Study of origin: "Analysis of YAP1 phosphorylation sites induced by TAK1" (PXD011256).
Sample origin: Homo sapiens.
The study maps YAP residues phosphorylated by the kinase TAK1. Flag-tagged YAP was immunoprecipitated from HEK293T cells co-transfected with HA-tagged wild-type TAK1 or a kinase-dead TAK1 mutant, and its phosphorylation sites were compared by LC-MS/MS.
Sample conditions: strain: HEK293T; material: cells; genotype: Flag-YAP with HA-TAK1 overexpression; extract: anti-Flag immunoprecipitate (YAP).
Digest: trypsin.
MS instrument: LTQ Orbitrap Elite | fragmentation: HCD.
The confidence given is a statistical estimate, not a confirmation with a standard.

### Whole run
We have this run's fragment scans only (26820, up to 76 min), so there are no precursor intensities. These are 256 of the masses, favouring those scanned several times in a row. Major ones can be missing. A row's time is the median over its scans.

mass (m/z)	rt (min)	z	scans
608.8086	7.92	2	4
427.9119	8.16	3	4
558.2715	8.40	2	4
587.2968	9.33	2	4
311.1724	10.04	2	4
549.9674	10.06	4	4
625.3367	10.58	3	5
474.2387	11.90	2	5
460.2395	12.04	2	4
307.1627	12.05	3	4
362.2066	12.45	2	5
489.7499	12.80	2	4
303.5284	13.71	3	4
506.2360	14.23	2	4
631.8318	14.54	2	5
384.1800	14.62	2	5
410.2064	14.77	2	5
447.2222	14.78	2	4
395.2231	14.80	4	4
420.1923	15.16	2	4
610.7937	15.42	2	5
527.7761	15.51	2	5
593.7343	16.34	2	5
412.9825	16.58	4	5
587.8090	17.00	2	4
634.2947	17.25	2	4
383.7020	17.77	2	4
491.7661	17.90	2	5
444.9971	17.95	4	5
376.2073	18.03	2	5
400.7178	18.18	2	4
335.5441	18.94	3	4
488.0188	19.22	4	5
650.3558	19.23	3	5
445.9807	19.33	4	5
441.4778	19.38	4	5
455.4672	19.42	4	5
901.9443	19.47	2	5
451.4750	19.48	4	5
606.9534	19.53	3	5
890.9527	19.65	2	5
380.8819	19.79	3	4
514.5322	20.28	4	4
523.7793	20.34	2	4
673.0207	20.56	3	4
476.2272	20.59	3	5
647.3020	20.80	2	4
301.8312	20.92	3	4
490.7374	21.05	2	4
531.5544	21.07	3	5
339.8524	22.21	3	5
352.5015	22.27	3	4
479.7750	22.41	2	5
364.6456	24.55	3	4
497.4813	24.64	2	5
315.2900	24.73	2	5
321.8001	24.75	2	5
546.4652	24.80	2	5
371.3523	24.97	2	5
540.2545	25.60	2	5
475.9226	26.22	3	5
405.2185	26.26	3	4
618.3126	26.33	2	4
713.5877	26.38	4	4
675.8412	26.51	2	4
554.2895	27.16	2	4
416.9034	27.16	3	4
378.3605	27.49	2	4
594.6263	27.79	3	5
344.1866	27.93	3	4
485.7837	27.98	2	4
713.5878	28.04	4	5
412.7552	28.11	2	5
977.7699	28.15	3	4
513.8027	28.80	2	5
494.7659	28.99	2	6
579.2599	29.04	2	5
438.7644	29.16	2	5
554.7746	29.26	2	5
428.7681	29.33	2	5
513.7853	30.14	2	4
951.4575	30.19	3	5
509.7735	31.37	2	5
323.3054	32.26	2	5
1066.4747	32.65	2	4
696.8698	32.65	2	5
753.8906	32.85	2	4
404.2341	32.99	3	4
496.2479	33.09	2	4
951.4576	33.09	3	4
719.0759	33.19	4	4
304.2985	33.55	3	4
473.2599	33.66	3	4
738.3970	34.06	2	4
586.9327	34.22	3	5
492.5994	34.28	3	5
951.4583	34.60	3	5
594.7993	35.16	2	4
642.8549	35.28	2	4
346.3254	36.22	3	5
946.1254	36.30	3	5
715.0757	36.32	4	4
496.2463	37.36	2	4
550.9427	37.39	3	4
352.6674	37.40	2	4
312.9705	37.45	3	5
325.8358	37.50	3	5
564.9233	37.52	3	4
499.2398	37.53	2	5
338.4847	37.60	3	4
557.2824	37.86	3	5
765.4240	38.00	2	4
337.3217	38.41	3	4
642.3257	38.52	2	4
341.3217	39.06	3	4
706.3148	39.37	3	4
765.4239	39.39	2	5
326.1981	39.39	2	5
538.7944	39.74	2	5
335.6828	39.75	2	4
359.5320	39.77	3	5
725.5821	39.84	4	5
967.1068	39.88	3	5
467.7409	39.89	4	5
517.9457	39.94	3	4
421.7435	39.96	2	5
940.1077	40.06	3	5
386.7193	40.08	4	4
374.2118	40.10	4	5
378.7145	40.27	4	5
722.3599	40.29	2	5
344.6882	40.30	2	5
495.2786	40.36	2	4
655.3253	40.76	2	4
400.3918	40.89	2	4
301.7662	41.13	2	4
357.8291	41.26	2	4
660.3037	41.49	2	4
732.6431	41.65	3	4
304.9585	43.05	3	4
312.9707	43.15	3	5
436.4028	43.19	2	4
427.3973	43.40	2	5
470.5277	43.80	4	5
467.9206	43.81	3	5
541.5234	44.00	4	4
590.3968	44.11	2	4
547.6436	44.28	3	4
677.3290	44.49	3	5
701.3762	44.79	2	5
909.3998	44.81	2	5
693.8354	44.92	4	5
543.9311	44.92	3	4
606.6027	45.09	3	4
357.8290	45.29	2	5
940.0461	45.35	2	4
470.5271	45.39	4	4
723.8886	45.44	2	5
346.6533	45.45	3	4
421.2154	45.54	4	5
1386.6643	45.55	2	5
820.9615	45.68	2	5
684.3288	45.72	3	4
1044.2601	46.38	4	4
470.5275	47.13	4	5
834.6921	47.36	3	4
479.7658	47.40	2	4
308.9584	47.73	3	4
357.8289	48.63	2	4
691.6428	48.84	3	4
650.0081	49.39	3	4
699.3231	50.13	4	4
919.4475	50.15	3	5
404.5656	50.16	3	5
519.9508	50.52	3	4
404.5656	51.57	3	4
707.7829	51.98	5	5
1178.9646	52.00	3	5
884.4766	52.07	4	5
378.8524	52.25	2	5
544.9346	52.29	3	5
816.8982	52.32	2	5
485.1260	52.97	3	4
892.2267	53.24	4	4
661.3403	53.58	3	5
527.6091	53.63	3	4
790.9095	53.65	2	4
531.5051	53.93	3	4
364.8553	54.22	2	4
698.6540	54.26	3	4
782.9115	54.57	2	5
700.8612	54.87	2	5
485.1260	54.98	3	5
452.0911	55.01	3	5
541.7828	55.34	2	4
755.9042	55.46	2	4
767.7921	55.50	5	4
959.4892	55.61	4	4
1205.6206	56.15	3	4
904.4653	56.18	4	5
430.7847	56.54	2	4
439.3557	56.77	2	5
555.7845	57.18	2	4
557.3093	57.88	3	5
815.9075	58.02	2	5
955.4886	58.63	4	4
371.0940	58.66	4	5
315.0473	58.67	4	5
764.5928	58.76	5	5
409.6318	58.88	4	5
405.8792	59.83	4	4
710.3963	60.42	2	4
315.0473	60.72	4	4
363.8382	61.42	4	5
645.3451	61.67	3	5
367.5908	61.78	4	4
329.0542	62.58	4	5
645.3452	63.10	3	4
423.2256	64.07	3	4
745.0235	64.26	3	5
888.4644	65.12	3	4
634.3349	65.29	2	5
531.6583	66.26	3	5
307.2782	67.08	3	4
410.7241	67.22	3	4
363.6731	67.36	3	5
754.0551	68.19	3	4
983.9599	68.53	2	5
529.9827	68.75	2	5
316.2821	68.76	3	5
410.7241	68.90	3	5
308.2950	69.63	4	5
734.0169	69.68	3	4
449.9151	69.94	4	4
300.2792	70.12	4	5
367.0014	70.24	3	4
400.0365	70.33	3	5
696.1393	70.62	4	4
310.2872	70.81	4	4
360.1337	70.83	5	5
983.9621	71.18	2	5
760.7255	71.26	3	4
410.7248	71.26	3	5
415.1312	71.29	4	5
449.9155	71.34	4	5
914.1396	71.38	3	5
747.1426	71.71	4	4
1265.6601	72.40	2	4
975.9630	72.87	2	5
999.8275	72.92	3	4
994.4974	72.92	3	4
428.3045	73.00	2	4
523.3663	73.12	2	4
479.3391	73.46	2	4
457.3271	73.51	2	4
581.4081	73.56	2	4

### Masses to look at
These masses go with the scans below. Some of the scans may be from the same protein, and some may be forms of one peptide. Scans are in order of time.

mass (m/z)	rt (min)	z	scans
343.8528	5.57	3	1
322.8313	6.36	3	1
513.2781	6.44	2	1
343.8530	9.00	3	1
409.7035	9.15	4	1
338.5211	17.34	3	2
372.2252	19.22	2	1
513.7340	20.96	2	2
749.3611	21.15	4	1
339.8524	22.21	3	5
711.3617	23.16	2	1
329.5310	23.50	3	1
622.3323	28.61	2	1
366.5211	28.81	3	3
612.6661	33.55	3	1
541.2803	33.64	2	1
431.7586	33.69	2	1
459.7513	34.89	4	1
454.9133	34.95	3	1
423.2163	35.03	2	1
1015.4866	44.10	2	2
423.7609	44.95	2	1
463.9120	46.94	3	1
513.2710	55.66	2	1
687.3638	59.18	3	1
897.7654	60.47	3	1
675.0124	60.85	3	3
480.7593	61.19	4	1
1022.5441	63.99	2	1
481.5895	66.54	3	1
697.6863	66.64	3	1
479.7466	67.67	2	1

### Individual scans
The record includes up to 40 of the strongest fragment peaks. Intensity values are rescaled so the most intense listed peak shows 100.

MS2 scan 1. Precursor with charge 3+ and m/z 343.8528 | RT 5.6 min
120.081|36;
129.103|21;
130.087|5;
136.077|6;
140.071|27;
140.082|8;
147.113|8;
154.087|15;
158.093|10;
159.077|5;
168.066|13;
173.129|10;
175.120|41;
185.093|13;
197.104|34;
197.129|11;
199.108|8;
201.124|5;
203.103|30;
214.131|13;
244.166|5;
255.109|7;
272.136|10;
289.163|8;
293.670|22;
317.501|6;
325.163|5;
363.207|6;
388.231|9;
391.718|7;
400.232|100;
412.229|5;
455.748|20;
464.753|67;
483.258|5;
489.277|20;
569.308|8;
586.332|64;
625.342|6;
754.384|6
Peak annotations: 175.120 [y1]; 289.163 [y2]; 388.231 [y3]; 489.277 [y4]; 586.332 [y5]; 293.670 [y5++]; 400.232 [y7++]; 464.753 [y8++]; 158.093 [y1-NH3]; 272.136 [y2-NH3]; 569.308 [y5-NH3]; 363.207 [y6-NH3++]; 391.718 [y7-NH3++]; 455.748 [y8-H2O++]; 203.103 [a2]; 173.129 [TV-CO internal]; 199.108 [PT internal]; 201.124 [TV internal]; 214.131 [GR internal]; 412.229 [GRPT internal]
Possible sequences:
* TEGRPTVNR (confidence 0.99)

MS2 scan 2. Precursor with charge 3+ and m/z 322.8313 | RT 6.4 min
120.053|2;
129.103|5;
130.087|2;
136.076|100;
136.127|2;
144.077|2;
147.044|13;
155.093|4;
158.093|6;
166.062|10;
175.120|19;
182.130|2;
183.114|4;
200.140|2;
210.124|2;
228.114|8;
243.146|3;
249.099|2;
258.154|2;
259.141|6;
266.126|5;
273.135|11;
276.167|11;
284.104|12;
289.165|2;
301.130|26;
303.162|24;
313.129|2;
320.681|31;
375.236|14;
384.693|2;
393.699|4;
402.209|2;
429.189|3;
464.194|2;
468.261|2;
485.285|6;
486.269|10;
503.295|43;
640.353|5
Peak annotations: 175.120 [y1]; 276.167 [y2]; 375.236 [y3]; 503.295 [y4]; 640.353 [y5]; 320.681 [y5++]; 402.209 [y6++]; 464.194 [b3]; 158.093 [y1-NH3]; 258.154 [y2-H2O]; 259.141 [y2-NH3]; 485.285 [y4-H2O]; 486.269 [y4-NH3]; 243.146 [y4-H2O++]; 393.699 [y6-NH3++]; 266.126 [HQ internal]; 273.135 [YH-CO internal]; 301.130 [YH internal]; 429.189 [YHQ internal]; 136.076 [imm(Y)]
Possible sequences:
* YYHQVTR (confidence 0.99)

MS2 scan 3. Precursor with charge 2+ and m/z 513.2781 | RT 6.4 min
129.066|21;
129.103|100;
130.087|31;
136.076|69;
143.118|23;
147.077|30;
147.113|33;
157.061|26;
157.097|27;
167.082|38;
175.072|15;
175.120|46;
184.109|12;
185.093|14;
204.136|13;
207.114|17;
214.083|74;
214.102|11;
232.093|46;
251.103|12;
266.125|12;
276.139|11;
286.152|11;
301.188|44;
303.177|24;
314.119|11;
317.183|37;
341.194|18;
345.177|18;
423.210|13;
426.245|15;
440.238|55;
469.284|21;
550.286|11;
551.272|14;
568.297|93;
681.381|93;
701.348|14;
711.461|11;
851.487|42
Peak annotations: 175.120 [y1]; 303.177 [y2]; 440.238 [y3]; 568.297 [y4]; 681.381 [y5]; 341.194 [y5++]; 851.487 [y7]; 426.245 [y7++]; 175.072 [b2]; 232.093 [b3]; 345.177 [b4]; 286.152 [y2-NH3]; 423.210 [y3-NH3]; 550.286 [y4-H2O]; 551.272 [y4-NH3]; 276.139 [y4-NH3++]; 157.061 [b2-H2O]; 214.083 [b3-H2O]; 147.077 [a2]; 317.183 [a4]; 266.125 [QH internal]
Possible sequences:
* SSGLIQHQR (confidence 0.99)

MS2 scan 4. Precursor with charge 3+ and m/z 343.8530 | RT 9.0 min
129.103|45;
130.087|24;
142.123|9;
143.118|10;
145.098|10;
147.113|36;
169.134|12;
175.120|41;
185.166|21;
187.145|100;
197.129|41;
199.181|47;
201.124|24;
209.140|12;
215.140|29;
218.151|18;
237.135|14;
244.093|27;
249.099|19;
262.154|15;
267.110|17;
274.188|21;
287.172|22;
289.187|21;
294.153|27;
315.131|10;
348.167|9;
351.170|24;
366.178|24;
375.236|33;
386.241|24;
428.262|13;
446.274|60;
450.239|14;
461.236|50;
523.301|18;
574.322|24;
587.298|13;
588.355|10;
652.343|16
Peak annotations: 147.113 [y1]; 294.153 [y2]; 351.170 [y3]; 450.239 [y4]; 587.298 [y5]; 215.140 [b2]; 129.103 [y1-H2O]; 130.087 [y1-NH3]; 287.172 [y3-CH4SO]; 386.241 [y4-CH4SO]; 523.301 [y5-CH4SO]; 652.343 [y6-CH4SO]; 197.129 [b2-H2O]; 187.145 [a2]; 348.167 [VEH-H2O internal]; 366.178 [VEH internal]
Possible sequences:
* TLVEHVGM(ox)K (confidence 0.99)

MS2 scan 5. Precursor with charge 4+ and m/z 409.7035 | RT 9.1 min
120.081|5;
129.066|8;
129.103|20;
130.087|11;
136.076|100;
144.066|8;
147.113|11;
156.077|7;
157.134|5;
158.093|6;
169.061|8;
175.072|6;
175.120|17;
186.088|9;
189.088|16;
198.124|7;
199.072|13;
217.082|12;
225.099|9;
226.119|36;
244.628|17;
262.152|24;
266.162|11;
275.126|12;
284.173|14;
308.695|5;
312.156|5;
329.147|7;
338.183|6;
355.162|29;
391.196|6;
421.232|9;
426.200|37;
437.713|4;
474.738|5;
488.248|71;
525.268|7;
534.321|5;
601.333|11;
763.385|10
Peak annotations: 147.113 [y1]; 284.173 [y2]; 421.232 [y3]; 534.321 [y4]; 763.385 [y6]; 474.738 [y8++]; 226.119 [b2]; 355.162 [b3]; 426.200 [b4]; 525.268 [b5]; 129.103 [y1-H2O]; 130.087 [y1-NH3]; 266.162 [y2-H2O]; 437.713 [y7-NH3++]; 198.124 [a2]; 158.093 [GQ-CO internal]; 186.088 [GQ internal]; 275.126 [HH internal]; 329.147 [QEA internal]; 391.196 [AVYG internal]; 136.076 [imm(Y)]
Possible sequences:
* PQEAVYGQNDIHHK (confidence 0.99)

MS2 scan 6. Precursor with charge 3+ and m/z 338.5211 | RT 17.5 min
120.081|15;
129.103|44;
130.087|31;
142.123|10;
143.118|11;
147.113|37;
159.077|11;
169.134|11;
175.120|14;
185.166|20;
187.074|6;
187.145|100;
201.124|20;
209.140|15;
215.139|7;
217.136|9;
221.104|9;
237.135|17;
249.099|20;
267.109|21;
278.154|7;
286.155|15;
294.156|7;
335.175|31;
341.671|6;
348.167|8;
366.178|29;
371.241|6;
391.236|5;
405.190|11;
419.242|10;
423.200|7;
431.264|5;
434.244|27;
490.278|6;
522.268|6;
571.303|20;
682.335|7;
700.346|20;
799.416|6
Relative to scan 4, this peptide measures about 16.00 Da lighter. Recurring here: scan 4's b2 and y1. Moved by the same mass: scan 4's y2 to 278.154, y3 to 335.175, y4 to 434.244, y5 to 571.303.
Peak annotations: 147.113 [y1]; 278.154 [y2]; 335.175 [y3]; 434.244 [y4]; 571.303 [y5]; 286.155 [y5++]; 700.346 [y6]; 799.416 [y7]; 215.139 [b2]; 129.103 [y1-H2O]; 130.087 [y1-NH3]; 682.335 [y6-H2O]; 341.671 [y6-H2O++]; 187.145 [a2]; 209.140 [HV-CO internal]; 237.135 [HV internal]; 249.099 [EH-H2O internal]; 267.109 [EH internal]; 294.156 [HVG internal]; 348.167 [VEH-H2O internal]; 366.178 [VEH internal]; 423.200 [EHVG internal]
Possible sequences:
* TLVEHVGMK (confidence 0.99)

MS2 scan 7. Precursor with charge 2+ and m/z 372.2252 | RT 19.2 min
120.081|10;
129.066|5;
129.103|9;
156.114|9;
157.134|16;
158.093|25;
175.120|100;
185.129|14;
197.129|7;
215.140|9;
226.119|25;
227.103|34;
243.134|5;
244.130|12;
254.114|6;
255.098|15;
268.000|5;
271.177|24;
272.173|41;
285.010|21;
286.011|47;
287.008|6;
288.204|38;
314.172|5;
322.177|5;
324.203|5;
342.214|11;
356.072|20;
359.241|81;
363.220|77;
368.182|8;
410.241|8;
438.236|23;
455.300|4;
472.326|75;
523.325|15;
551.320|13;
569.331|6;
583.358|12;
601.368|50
Peak annotations: 175.120 [y1]; 288.204 [y2]; 359.241 [y3]; 472.326 [y4]; 601.368 [y5]; 569.331 [b6]; 158.093 [y1-NH3]; 271.177 [y2-NH3]; 342.214 [y3-NH3]; 455.300 [y4-NH3]; 583.358 [y5-H2O]; 254.114 [b3-H2O]; 438.236 [b5-H2O]; 551.320 [b6-H2O]; 244.130 [a3]; 363.220 [precursor-H2O++]; 157.134 [LA-CO internal]; 185.129 [LA internal]; 215.140 [EL-CO internal]; 243.134 [EL internal]; 314.172 [AEL internal]
Possible sequences:
* AAELALR (confidence 0.99)

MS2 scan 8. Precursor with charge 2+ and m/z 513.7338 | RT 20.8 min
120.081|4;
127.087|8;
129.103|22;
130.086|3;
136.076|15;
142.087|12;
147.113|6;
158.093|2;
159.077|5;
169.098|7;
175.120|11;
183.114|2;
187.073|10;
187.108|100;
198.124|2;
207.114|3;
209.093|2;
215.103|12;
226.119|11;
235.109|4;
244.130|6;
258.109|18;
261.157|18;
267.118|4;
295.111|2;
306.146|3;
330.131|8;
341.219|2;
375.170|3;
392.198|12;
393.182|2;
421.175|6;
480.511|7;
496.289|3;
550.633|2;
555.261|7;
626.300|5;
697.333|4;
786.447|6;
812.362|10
Peak annotations: 147.113 [y1]; 261.157 [y2]; 392.198 [y3]; 555.261 [y4]; 626.300 [y5]; 697.333 [y6]; 812.362 [y7]; 215.103 [b2]; 330.131 [b3]; 129.103 [y1-H2O]; 130.086 [y1-NH3]; 244.130 [y2-NH3]; 375.170 [y3-NH3]; 187.108 [a2]; 159.077 [DA-CO internal]; 187.073 [DA internal]; 207.114 [AY-CO internal]; 235.109 [AY internal]; 258.109 [DAA internal]; 267.118 [YM-CO internal]; 295.111 [YM internal]; 306.146 [AAY internal]; 421.175 [DAAY internal]; 136.076 [imm(Y)]
Possible sequences:
* DVDAAYMNK (confidence 0.98)

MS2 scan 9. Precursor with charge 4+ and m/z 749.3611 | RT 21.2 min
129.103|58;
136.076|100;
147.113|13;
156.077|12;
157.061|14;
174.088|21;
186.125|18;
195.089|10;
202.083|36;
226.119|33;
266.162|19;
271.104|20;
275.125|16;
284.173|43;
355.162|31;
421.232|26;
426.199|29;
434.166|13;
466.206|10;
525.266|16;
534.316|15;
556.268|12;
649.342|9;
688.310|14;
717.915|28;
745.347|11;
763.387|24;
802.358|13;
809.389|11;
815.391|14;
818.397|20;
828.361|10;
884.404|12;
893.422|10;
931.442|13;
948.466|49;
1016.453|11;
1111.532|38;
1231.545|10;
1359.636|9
Against scan 5, this peptide measures about 1358.63 Da heavier. Recurring here: scan 5's y1, y2, y3, y4 and y6.
Peak annotations: 147.113 [y1]; 284.173 [y2]; 421.232 [y3]; 534.316 [y4]; 649.342 [y5]; 763.387 [y6]; 948.466 [y8]; 1111.532 [y9]; 556.268 [y9++]; 818.397 [y14++]; 815.391 [y23+++]; 202.083 [b2]; 688.310 [b6]; 802.358 [b8]; 1016.453 [b10]; 1231.545 [b13]; 1359.636 [b14]; 129.103 [y1-H2O]; 266.162 [y2-H2O]; 931.442 [y8-NH3]; 809.389 [y14-H2O++]; 271.104 [b3-H2O]; 434.166 [b4-H2O]; 884.404 [b9-NH3]; 174.088 [a2]; 186.125 [GK internal]; 195.089 [HG internal]; 226.119 [PQ internal]; 275.125 [HH internal]; 355.162 [PQE internal]; 426.199 [PQEA internal]; 525.266 [PQEAV internal]; 136.076 [imm(Y)]
Possible sequences:
* NSSYVHGGVDASGKPQEAVYGQNDIHHK (confidence 0.99)

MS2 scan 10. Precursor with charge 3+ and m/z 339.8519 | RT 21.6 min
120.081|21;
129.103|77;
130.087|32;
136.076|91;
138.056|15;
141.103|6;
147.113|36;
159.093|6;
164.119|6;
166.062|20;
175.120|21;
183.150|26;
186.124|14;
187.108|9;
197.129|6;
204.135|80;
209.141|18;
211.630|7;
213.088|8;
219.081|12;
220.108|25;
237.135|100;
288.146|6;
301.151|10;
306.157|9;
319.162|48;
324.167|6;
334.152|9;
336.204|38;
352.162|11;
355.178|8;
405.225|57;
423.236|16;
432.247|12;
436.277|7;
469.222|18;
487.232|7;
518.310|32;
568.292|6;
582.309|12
Peak annotations: 147.113 [y1]; 204.135 [y2]; 319.162 [y3]; 432.247 [y4]; 237.135 [b2]; 336.204 [b3]; 423.236 [b4]; 129.103 [y1-H2O]; 130.087 [y1-NH3]; 186.124 [y2-H2O]; 187.108 [y2-NH3]; 301.151 [y3-H2O]; 405.225 [b4-H2O]; 568.292 [b5-H2O]; 209.141 [a2]; 306.157 [HVS-H2O internal]; 324.167 [HVS internal]; 487.232 [HVSY internal]; 136.076 [imm(Y)]
Possible sequences:
* VHVSYLDGK (confidence 0.99)

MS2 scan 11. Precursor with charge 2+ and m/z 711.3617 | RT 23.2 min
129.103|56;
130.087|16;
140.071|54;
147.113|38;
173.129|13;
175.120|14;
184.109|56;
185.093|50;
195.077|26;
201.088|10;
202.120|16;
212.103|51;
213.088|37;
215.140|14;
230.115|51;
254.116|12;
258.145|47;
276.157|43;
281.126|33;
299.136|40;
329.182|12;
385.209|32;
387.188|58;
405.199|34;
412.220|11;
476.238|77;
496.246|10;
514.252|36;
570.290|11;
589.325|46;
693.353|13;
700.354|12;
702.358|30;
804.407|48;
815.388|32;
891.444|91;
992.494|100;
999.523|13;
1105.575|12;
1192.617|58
Peak annotations: 147.113 [y1]; 276.157 [y2]; 405.199 [y3]; 476.238 [y4]; 589.325 [y5]; 804.407 [y7]; 891.444 [y8]; 992.494 [y9]; 1105.575 [y10]; 1192.617 [y11]; 230.115 [b2]; 129.103 [y1-H2O]; 130.087 [y1-NH3]; 258.145 [y2-H2O]; 387.188 [y3-H2O]; 700.354 [y6-NH3]; 212.103 [b2-H2O]; 213.088 [b2-NH3]; 299.136 [b3-H2O]; 412.220 [b4-H2O]; 514.252 [b5-NH3]; 815.388 [b8-H2O]; 999.523 [b10-H2O]; 202.120 [a2]; 702.358 [precursor-H2O++]; 201.088 [AE internal]; 215.140 [LT internal]; 329.182 [SQL internal]
Possible sequences:
* QTSLTSSQLAEEK (confidence 0.99)

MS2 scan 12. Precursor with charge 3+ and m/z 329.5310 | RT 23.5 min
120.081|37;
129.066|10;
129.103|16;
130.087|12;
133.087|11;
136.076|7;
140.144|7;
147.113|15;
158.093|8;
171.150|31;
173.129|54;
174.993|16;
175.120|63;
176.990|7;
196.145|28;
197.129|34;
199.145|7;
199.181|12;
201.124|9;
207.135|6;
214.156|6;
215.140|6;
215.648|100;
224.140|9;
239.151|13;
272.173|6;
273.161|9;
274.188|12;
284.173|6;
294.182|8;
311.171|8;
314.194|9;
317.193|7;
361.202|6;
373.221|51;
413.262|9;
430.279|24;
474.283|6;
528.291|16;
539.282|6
Peak annotations: 175.120 [y1]; 215.648 [y3++]; 273.161 [y4++]; 373.221 [y6++]; 158.093 [y1-NH3]; 314.194 [y2-NH3]; 413.262 [y3-NH3]; 207.135 [y3-NH3++]; 528.291 [y4-NH3]; 224.140 [b2-H2O]; 311.171 [b3-H2O]; 539.282 [b5-H2O]; 214.156 [a2]; 173.129 [LS-CO internal]; 201.124 [LS internal]
Possible sequences:
* QLSLDVRR (confidence 0.99)

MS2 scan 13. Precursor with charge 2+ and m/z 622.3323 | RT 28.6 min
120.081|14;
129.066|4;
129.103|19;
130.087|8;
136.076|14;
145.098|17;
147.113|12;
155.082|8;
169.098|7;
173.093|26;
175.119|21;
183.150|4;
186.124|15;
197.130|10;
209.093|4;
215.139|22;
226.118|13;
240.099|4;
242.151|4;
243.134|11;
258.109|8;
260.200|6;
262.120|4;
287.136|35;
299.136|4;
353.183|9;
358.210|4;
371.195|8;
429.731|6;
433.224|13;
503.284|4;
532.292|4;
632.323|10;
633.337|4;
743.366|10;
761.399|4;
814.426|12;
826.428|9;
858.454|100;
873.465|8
Peak annotations: 147.113 [y1]; 260.200 [y2]; 503.284 [y4]; 632.323 [y5]; 873.465 [y7]; 243.134 [b2]; 371.195 [b3]; 129.103 [y1-H2O]; 130.087 [y1-NH3]; 743.366 [y6-NH3]; 353.183 [b3-H2O]; 215.139 [a2]
Possible sequences:
* LEQLQEENLK (confidence 0.99)

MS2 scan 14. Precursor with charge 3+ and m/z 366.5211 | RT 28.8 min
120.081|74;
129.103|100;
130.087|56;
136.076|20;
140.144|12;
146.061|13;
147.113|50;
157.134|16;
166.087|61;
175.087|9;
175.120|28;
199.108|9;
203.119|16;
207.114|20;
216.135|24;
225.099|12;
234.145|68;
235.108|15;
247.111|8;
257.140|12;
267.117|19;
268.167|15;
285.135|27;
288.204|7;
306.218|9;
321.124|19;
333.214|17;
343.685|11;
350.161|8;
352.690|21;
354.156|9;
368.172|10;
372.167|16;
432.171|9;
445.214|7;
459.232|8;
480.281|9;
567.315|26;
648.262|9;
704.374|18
Peak annotations: 147.113 [y1]; 234.145 [y2]; 333.214 [y3]; 480.281 [y4]; 567.315 [y5]; 704.374 [y6]; 352.690 [y6++]; 247.111 [b2]; 129.103 [y1-H2O]; 130.087 [y1-NH3]; 216.135 [y2-H2O]; 343.685 [y6-H2O++]; 207.114 [SF-CO internal]; 225.099 [HS internal]; 235.108 [SF internal]; 257.140 [FH-CO internal]; 285.135 [FH internal]; 354.156 [FHS-H2O internal]; 372.167 [FHS internal]; 432.171 [M(ox)FH internal]; 120.081 [imm(F)]
Possible sequences:
* VM(ox)FHSFVSK (confidence 0.99)

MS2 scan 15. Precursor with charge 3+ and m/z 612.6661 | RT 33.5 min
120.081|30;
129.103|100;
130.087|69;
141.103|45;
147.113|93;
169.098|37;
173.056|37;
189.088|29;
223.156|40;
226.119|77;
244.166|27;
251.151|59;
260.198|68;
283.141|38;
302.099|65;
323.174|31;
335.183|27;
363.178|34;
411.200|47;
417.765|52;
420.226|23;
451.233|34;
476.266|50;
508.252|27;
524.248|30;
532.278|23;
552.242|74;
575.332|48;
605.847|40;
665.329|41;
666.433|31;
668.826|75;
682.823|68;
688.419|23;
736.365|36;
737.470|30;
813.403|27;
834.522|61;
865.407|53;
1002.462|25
Peak annotations: 147.113 [y1]; 260.198 [y2]; 666.433 [y6]; 737.470 [y7]; 834.522 [y8]; 417.765 [y8++]; 173.056 [b2]; 302.099 [b3]; 552.242 [b5]; 665.329 [b6]; 736.365 [b7]; 865.407 [b8]; 1002.462 [b9]; 682.823 [b13++]; 129.103 [y1-H2O]; 130.087 [y1-NH3]; 524.248 [a5]; 141.103 [PA-CO internal]; 169.098 [PA internal]; 223.156 [LH-CO internal]; 226.119 [PAG internal]; 251.151 [LH internal]; 363.178 [HPAG internal]; 451.233 [HIAE internal]; 476.266 [PAGHL internal]; 575.332 [PAGHLV internal]
Possible sequences:
* DGELHIAEHPAGHLVLK (confidence 0.99)

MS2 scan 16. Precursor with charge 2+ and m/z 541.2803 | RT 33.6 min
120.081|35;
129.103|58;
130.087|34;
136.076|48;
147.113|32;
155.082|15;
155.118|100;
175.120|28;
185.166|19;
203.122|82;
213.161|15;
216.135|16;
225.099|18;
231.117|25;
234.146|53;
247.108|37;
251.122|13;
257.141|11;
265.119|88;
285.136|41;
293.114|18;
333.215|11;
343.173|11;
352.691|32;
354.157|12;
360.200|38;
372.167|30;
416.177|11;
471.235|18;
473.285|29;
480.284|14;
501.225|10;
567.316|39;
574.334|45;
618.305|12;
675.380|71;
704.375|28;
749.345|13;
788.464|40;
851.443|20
Against scan 14, this peptide measures about 16.00 Da lighter. Shared peaks include that scan's y1, y2, y3, y4, y5, y6 and y6++. Shifted by that mass: scan 14's b2 to 231.117.
Peak annotations: 147.113 [y1]; 234.146 [y2]; 333.215 [y3]; 480.284 [y4]; 567.316 [y5]; 704.375 [y6]; 352.691 [y6++]; 851.443 [y7]; 231.117 [b2]; 749.345 [b6]; 129.103 [y1-H2O]; 130.087 [y1-NH3]; 216.135 [y2-H2O]; 203.122 [a2]; 354.157 [FHS-H2O internal]; 372.167 [FHS internal]; 416.177 [MFH internal]; 471.235 [HSFV internal]; 120.081 [imm(F)]
Possible sequences:
* VMFHSFVSK (confidence 0.99)

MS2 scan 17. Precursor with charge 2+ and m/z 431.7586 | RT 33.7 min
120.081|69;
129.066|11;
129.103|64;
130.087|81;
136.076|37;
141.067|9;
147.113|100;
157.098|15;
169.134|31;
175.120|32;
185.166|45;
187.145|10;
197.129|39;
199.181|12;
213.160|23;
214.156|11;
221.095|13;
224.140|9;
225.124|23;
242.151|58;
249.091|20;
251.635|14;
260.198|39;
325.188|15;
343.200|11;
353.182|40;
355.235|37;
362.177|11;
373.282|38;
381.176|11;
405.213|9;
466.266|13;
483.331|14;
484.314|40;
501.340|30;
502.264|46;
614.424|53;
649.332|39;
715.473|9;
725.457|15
Peak annotations: 147.113 [y1]; 260.198 [y2]; 373.282 [y3]; 501.340 [y4]; 614.424 [y5]; 715.473 [y6]; 249.091 [b2]; 362.177 [b3]; 129.103 [y1-H2O]; 130.087 [y1-NH3]; 483.331 [y4-H2O]; 484.314 [y4-NH3]; 221.095 [a2]; 325.188 [TLQ-H2O internal]; 343.200 [TLQ internal]; 355.235 [LQL internal]
Possible sequences:
* M(ox)TLQLIK (confidence 0.99)

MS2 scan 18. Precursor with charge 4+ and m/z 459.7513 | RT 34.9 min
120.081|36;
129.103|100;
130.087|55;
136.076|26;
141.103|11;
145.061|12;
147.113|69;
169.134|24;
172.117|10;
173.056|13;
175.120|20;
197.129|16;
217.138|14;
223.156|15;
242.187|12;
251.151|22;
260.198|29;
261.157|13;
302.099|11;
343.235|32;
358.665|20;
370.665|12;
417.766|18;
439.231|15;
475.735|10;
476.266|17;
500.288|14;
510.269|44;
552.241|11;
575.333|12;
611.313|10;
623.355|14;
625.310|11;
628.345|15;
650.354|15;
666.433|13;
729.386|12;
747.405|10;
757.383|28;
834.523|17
Same neutral mass as scan 15, at another charge. The peaks in common include scan 15's b2, b3, b5, y1, y2, y6, y8 and y8++.
Peak annotations: 147.113 [y1]; 260.198 [y2]; 666.433 [y6]; 834.523 [y8]; 417.766 [y8++]; 173.056 [b2]; 302.099 [b3]; 552.241 [b5]; 129.103 [y1-H2O]; 130.087 [y1-NH3]; 242.187 [y2-H2O]; 145.061 [a2]; 476.266 [PAGHL internal]; 575.333 [PAGHLV internal]
Possible sequences:
* DGELHIAEHPAGHLVLK (confidence 0.90)
Further peaks fit a co-eluting peptide: TRLEQEIATYR, 3+, precursor 460.58. Ions: 175.120 [y1]; 439.231 [y3]; 500.288 [b4]; 510.269 [y4]; 623.355 [y5]; 628.345 [b5]; 757.383 [b6]

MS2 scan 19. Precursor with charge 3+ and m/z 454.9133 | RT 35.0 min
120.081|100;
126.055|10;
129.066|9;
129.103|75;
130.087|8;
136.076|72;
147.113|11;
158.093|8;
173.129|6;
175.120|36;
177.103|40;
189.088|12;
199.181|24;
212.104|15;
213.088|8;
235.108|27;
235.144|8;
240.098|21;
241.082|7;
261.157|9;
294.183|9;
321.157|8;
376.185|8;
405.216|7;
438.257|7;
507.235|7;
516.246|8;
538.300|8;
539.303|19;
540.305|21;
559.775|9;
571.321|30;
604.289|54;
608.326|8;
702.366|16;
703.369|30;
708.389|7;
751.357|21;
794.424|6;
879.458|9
Peak annotations: 175.120 [y1]; 507.235 [y4]; 604.289 [y5]; 751.357 [y6]; 376.185 [y6++]; 879.458 [y7]; 158.093 [y1-NH3]; 559.775 [y9-H2O++]; 199.181 [a2]; 405.216 [EKF internal]; 120.081 [imm(F)]
Possible sequences:
* LLQEKFPNMSR (confidence 0.99)

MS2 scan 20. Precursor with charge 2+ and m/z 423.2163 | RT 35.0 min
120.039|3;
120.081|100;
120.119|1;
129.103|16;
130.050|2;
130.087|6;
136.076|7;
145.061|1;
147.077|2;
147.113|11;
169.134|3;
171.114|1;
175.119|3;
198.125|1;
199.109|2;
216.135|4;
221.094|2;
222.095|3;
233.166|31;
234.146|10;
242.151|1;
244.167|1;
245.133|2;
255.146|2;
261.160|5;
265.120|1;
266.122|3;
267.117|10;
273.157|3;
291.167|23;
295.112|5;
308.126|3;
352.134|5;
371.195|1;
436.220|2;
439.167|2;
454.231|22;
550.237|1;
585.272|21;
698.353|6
Peak annotations: 147.113 [y1]; 234.146 [y2]; 291.167 [y3]; 454.231 [y4]; 585.272 [y5]; 698.353 [y6]; 261.160 [b2]; 129.103 [y1-H2O]; 130.087 [y1-NH3]; 216.135 [y2-H2O]; 273.157 [y3-H2O]; 436.220 [y4-H2O]; 233.166 [a2]; 145.061 [GS internal]; 221.094 [YG internal]; 245.133 [LM internal]; 267.117 [MY-CO internal]; 295.112 [MY internal]; 308.126 [YGS internal]; 352.134 [MYG internal]; 439.167 [MYGS internal]; 120.081 [imm(F)]; 136.076 [imm(Y)]
Possible sequences:
* FLMYGSK (confidence 0.99)

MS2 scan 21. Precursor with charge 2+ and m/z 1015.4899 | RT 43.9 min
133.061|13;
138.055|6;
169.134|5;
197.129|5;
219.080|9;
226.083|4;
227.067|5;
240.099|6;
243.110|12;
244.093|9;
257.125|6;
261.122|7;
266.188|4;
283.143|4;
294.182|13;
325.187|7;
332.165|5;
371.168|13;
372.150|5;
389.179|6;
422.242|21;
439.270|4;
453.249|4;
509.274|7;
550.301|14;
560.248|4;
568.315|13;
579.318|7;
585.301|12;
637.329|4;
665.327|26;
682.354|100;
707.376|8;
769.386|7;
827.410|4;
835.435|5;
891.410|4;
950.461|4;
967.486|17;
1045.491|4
Peak annotations: -
Possible sequences: no reliable match

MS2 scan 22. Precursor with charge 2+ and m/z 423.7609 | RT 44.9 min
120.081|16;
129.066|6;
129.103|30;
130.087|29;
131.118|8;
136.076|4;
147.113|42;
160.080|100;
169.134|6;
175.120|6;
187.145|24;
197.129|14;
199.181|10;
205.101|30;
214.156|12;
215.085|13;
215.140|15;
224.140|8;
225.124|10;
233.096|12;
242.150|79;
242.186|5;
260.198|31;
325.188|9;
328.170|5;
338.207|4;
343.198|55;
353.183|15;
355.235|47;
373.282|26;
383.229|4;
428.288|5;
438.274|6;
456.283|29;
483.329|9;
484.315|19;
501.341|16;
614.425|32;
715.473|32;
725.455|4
Against scan 17, this peptide measures about 16.00 Da lighter. The peaks in common include that scan's y1, y2, y3, y4, y5 and y6. Moved by the same mass: that scan's b2 to 233.096.
Peak annotations: 147.113 [y1]; 260.198 [y2]; 373.282 [y3]; 501.341 [y4]; 614.425 [y5]; 715.473 [y6]; 233.096 [b2]; 129.103 [y1-H2O]; 130.087 [y1-NH3]; 242.186 [y2-H2O]; 483.329 [y4-H2O]; 484.315 [y4-NH3]; 215.085 [b2-H2O]; 328.170 [b3-H2O]; 205.101 [a2]; 325.188 [TLQ-H2O internal]; 343.198 [TLQ internal]; 355.235 [LQL internal]; 456.283 [TLQL internal]
Possible sequences:
* MTLQLIK (confidence 0.99)

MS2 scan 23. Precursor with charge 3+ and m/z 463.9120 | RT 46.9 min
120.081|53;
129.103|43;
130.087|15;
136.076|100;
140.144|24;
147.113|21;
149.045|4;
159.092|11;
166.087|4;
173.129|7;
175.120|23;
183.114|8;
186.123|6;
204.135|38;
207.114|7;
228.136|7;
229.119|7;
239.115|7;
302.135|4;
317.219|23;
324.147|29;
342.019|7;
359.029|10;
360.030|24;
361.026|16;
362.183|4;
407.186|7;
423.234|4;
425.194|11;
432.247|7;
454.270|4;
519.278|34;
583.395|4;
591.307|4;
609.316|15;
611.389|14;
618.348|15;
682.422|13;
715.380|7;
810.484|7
Peak annotations: 147.113 [y1]; 204.135 [y2]; 317.219 [y3]; 432.247 [y4]; 519.278 [y5]; 618.348 [y6]; 324.147 [b2]; 425.194 [b3]; 609.316 [b5]; 129.103 [y1-H2O]; 130.087 [y1-NH3]; 186.123 [y2-H2O]; 407.186 [b3-H2O]; 591.307 [b5-H2O]; 229.119 [DL internal]; 239.115 [HT internal]; 302.135 [VSD internal]; 423.234 [HTLA internal]; 136.076 [imm(Y)]; 159.092 [imm(W)]
Possible sequences:
* WHTLAYVSDLGK (confidence 0.99)

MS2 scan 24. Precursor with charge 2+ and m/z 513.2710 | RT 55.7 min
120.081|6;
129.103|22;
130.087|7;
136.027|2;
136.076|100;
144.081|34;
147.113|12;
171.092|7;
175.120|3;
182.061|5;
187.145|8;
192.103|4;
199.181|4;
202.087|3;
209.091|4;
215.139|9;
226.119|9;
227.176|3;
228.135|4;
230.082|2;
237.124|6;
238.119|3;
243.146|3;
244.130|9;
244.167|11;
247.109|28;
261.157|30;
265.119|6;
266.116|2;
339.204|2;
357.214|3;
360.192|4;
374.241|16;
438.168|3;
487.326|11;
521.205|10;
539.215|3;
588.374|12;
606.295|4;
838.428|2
Peak annotations: 147.113 [y1]; 261.157 [y2]; 374.241 [y3]; 487.326 [y4]; 244.167 [y4++]; 588.374 [y5]; 438.168 [b3]; 539.215 [b4]; 129.103 [y1-H2O]; 130.087 [y1-NH3]; 243.146 [y2-H2O]; 244.130 [y2-NH3]; 357.214 [y3-NH3]; 521.205 [b4-H2O]; 247.109 [a2]; 187.145 [TL-CO internal]; 199.181 [LL-CO internal]; 215.139 [TL internal]; 227.176 [LL internal]; 228.135 [LN internal]; 237.124 [YT-CO internal]; 265.119 [YT internal]; 136.076 [imm(Y)]
Possible sequences:
* (pyro)-QYYTLLNK (confidence 0.99)

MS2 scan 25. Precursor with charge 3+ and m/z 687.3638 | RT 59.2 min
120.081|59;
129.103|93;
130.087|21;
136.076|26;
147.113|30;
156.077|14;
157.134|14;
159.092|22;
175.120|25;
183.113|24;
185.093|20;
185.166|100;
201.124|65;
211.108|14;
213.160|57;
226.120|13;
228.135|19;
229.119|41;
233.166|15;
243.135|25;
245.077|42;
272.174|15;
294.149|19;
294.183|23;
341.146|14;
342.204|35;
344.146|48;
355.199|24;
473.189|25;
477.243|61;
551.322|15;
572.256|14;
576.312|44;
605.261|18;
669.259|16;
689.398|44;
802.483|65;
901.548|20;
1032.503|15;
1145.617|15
Peak annotations: 147.113 [y1]; 294.149 [y2]; 669.259 [y5]; 213.160 [b2]; 342.204 [b3]; 129.103 [y1-H2O]; 130.087 [y1-NH3]; 605.261 [y5-CH4SO]; 551.322 [b5-H2O]; 185.166 [a2]; 355.199 [PEK internal]
Possible sequences:
* VLEVQPEKLELIMDEM(ox)K (confidence 0.80)
* VLEVQPEKLELIM(ox)DEMK (confidence 0.10)

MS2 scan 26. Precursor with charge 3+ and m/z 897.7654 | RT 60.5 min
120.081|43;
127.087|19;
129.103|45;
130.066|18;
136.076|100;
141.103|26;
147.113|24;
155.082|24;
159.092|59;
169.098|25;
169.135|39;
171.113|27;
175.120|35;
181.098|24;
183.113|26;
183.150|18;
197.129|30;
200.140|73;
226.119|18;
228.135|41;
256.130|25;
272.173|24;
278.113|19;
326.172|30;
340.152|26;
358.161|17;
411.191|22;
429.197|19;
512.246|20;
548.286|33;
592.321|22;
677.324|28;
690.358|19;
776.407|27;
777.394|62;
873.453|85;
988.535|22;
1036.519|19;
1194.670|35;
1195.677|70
Peak annotations: 147.113 [y1]; 548.286 [y4]; 677.324 [y5]; 776.407 [y6]; 873.453 [y7]; 1036.519 [y8]; 228.135 [b2]; 592.321 [b5]; 988.535 [b8]; 129.103 [y1-H2O]; 200.140 [a2]; 326.172 [PVE internal]; 136.076 [imm(Y)]; 159.092 [imm(W)]
Possible sequences:
* NLLNHPWIM(ox)QDYNYPVEWQSK (confidence 0.90)

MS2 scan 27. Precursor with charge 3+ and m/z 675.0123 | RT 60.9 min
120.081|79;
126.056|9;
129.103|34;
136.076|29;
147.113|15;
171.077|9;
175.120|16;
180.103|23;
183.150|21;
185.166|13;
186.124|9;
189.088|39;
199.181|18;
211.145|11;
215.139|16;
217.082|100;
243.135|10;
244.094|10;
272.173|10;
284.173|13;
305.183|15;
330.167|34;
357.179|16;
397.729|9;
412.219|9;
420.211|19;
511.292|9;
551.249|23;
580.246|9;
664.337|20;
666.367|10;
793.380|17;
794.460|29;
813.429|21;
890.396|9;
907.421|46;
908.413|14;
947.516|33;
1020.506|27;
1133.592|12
Peak annotations: 147.113 [y1]; 284.173 [y2]; 794.460 [y7]; 397.729 [y7++]; 580.246 [b5]; 129.103 [y1-H2O]; 120.081 [imm(F)]
Possible sequences:
* LM(ox)ATM(ox)FQNLFPSINVHK (confidence 0.90)

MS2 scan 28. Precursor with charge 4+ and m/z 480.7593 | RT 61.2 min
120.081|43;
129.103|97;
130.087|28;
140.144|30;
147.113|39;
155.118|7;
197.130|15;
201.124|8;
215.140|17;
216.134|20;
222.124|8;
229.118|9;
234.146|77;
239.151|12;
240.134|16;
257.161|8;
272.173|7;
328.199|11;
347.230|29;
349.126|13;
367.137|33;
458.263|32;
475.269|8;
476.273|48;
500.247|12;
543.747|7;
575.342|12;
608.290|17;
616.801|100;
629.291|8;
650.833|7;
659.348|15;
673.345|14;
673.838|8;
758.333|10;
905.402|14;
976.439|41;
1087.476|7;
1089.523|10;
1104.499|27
Peak annotations: 147.113 [y1]; 234.146 [y2]; 347.230 [y3]; 476.273 [y4]; 575.342 [y5]; 257.161 [b2]; 328.199 [b3]; 475.269 [b4]; 616.801 [b10++]; 673.345 [b11++]; 129.103 [y1-H2O]; 130.087 [y1-NH3]; 216.134 [y2-H2O]; 458.263 [y4-H2O]; 239.151 [b2-H2O]; 240.134 [b2-NH3]; 608.290 [b10-NH3++]; 201.124 [LS internal]; 229.118 [DL internal]; 500.247 [LRDD internal]; 120.081 [imm(F)]
Possible sequences:
* KQAFEELRDDLVELSK (confidence 0.99)

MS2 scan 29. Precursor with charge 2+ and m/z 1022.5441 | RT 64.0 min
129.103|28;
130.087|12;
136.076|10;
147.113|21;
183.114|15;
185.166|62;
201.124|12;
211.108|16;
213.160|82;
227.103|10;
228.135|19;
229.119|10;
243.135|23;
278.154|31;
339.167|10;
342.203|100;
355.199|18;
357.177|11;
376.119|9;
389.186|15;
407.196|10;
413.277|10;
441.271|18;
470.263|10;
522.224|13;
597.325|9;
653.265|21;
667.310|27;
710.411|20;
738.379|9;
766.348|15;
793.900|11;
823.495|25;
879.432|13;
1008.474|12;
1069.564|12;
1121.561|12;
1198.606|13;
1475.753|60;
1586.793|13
Peak annotations: 147.113 [y1]; 278.154 [y2]; 407.196 [y3]; 522.224 [y4]; 653.265 [y5]; 766.348 [y6]; 879.432 [y7]; 1008.474 [y8]; 1121.561 [y9]; 1475.753 [y12]; 738.379 [y12++]; 213.160 [b2]; 342.203 [b3]; 441.271 [b4]; 129.103 [y1-H2O]; 130.087 [y1-NH3]; 389.186 [y3-H2O]; 1586.793 [y13-NH3]; 793.900 [y13-NH3++]; 185.166 [a2]; 413.277 [a4]; 201.124 [EV-CO internal]; 211.108 [EV-H2O internal]; 227.103 [PE internal]; 228.135 [VQ internal]; 229.119 [EV internal]; 243.135 [LE internal]; 339.167 [EVQ-H2O internal]; 355.199 [PEK internal]; 357.177 [EVQ internal]; 376.119 [MDE internal]; 470.263 [LEVQ internal]; 597.325 [PEKLE internal]; 710.411 [PEKLEL internal]
Possible sequences:
* VLEVQPEKLELIMDEMK (confidence 0.99)

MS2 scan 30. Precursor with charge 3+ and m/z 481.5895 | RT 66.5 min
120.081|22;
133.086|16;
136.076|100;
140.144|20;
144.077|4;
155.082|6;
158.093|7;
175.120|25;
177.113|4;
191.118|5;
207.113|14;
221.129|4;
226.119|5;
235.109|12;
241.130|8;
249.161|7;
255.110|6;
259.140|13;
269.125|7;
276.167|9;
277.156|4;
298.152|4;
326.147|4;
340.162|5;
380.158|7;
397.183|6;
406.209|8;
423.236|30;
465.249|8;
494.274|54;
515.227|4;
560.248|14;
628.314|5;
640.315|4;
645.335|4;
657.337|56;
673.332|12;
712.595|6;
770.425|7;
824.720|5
Peak annotations: 175.120 [y1]; 276.167 [y2]; 423.236 [y3]; 494.274 [y4]; 657.337 [y5]; 770.425 [y6]; 255.110 [b3]; 326.147 [b4]; 397.183 [b5]; 560.248 [b6]; 673.332 [b7]; 158.093 [y1-NH3]; 259.140 [y2-NH3]; 406.209 [y3-NH3]; 640.315 [y5-NH3]; 380.158 [b5-NH3]; 144.077 [a2]; 298.152 [a4]; 645.335 [a7]; 155.082 [T(-h2o)A internal]; 207.113 [AY-CO internal]; 226.119 [T(-h2o)AA internal]; 235.109 [AY internal]; 249.161 [YL-CO internal]; 269.125 [NT(-h2o)A internal]; 277.156 [YL internal]; 340.162 [NT(-h2o)AA internal]; 120.081 [imm(F)]; 136.076 [imm(Y)]
Possible sequences:
* GNT(-h2o)AAYLLYAFTR (confidence 0.80)

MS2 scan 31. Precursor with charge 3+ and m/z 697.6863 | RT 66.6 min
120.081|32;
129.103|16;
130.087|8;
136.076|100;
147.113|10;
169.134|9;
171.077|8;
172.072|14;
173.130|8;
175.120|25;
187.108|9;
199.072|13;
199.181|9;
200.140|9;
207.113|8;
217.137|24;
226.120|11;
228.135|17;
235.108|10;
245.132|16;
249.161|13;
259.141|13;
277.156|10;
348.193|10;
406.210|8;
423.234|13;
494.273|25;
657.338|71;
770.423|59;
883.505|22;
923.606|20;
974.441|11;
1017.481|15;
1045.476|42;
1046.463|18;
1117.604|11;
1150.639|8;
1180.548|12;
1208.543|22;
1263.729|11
Peak annotations: 175.120 [y1]; 423.234 [y3]; 494.273 [y4]; 657.338 [y5]; 770.423 [y6]; 883.505 [y7]; 1117.604 [y9]; 245.132 [b2]; 974.441 [b9]; 1045.476 [b10]; 1208.543 [b11]; 259.141 [y2-NH3]; 406.210 [y3-NH3]; 217.137 [a2]; 1017.481 [a10]; 1180.548 [a11]; 172.072 [GN internal]; 207.113 [AY-CO internal]; 235.108 [AY internal]; 249.161 [YL-CO internal]; 277.156 [YL internal]; 348.193 [AYL internal]; 120.081 [imm(F)]; 136.076 [imm(Y)]
Possible sequences:
* MLDDRGNTAAYLLYAFTR (confidence 0.99)

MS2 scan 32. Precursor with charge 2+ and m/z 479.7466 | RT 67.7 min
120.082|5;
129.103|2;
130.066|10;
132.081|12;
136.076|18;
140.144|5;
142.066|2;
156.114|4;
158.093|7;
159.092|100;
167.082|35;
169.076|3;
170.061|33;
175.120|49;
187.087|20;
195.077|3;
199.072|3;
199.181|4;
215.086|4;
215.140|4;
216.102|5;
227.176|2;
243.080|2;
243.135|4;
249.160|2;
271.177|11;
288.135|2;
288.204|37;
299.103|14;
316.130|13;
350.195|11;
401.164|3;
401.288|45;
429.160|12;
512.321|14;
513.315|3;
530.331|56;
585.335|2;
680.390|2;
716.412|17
Peak annotations: 175.120 [y1]; 288.204 [y2]; 401.288 [y3]; 530.331 [y4]; 716.412 [y5]; 243.080 [b2]; 429.160 [b3]; 158.093 [y1-NH3]; 271.177 [y2-NH3]; 512.321 [y4-H2O]; 350.195 [y5-NH3++]; 215.086 [a2]; 401.164 [a3]; 199.181 [IL-CO internal]; 215.140 [EI-CO internal]; 227.176 [IL internal]; 243.135 [EI internal]; 288.135 [WE-CO internal]; 316.130 [WE internal]; 159.092 [imm(W)]
Possible sequences:
* (pyro)-QMWEILR (confidence 0.99)

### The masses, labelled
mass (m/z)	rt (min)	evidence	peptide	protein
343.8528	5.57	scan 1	TEGRPTVNR	AMOTL1
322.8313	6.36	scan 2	YYHQVTR	TAF6L
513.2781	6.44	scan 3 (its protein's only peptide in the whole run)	SSGLIQHQR	ZNF189 (or a close relative) (rests on one peptide)
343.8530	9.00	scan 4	TLVEHVGM(ox)K	PUM3
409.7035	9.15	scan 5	PQEAVYGQNDIHHK	G3BP2
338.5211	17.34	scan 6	TLVEHVGMK	PUM3
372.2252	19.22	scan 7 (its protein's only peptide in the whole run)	AAELALR	ADARB2 (rests on one peptide)
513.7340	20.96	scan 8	DVDAAYMNK	KRT5 (or a close relative), a contaminant
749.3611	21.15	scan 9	NSSYVHGGVDASGKPQEAVYGQNDIHHK	G3BP2
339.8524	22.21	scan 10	VHVSYLDGK	TAF6L
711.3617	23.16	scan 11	QTSLTSSQLAEEK	AMOTL1
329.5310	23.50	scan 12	QLSLDVRR	PPAN
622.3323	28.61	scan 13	LEQLQEENLK	RARS1
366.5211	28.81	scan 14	VM(ox)FHSFVSK	PPAN
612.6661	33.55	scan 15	DGELHIAEHPAGHLVLK	PUM3
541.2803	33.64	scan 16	VMFHSFVSK	PPAN
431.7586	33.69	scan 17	M(ox)TLQLIK	PPAN
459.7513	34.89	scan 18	DGELHIAEHPAGHLVLK	PUM3
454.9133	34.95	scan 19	LLQEKFPNMSR	PPAN
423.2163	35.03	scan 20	FLMYGSK	PUM3
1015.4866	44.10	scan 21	unknown	-
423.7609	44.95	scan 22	MTLQLIK	PPAN
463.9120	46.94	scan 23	WHTLAYVSDLGK	HERC5
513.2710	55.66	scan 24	(pyro)-QYYTLLNK	G3BP2
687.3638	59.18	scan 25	VLEVQPEKLELIMDEM(ox)K (site uncertain)	PUM3
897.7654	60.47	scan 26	NLLNHPWIM(ox)QDYNYPVEWQSK	MELK
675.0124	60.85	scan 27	LM(ox)ATM(ox)FQNLFPSINVHK	PPAN
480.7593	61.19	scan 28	KQAFEELRDDLVELSK	PUM3
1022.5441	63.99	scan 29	VLEVQPEKLELIMDEMK	PUM3
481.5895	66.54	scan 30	GNT(-h2o)AAYLLYAFTR (uncertain)	RARS1, if the peptide is right
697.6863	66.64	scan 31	MLDDRGNTAAYLLYAFTR	RARS1
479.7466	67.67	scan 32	(pyro)-QMWEILR	PUM3

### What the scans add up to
- Scans 1 and 11: 2 peptides of Angiomotin-like protein 1 (AMOTL1, Q8IY63). These scans cover residues 230-238 and 807-819 of its 956 residues.
- Scans 2 and 10: 2 peptides of TAF6-like RNA polymerase II p300/CBP-associated factor-associated factor 65 kDa subunit 6L (TAF6L, Q9Y6J9). These scans cover residues 129-137 and 160-166 of its 622 residues.
- Scans 4, 6, 15, 18, 20, 25, 28, 29 and 32: 6 peptides of Pumilio homolog 3 (PUM3, Q15397). These scans cover residues 140-146, 196-211, 222-228, 294-310, 543-559 and 580-588 of its 648 residues.
- Scans 5, 9 and 24: 3 peptides of Ras GTPase-activating protein-binding protein 2 (G3BP2, Q9UN86). These scans cover residues 18-25 and 37-64 of its 482 residues.
- Scans 12, 14, 16, 17, 19, 22 and 27: 5 peptides of Suppressor of SWI4 1 homolog (PPAN, Q9NQ55). These scans cover residues 45-52, 155-171, 213-223, 279-285 and 295-303 of its 473 residues.
- Scans 13 and 31: 2 peptides of Arginine--tRNA ligase, cytoplasmic (RARS1, P54136). These scans cover residues 41-50 and 523-540 of its 660 residues. Scan 30 may belong here too.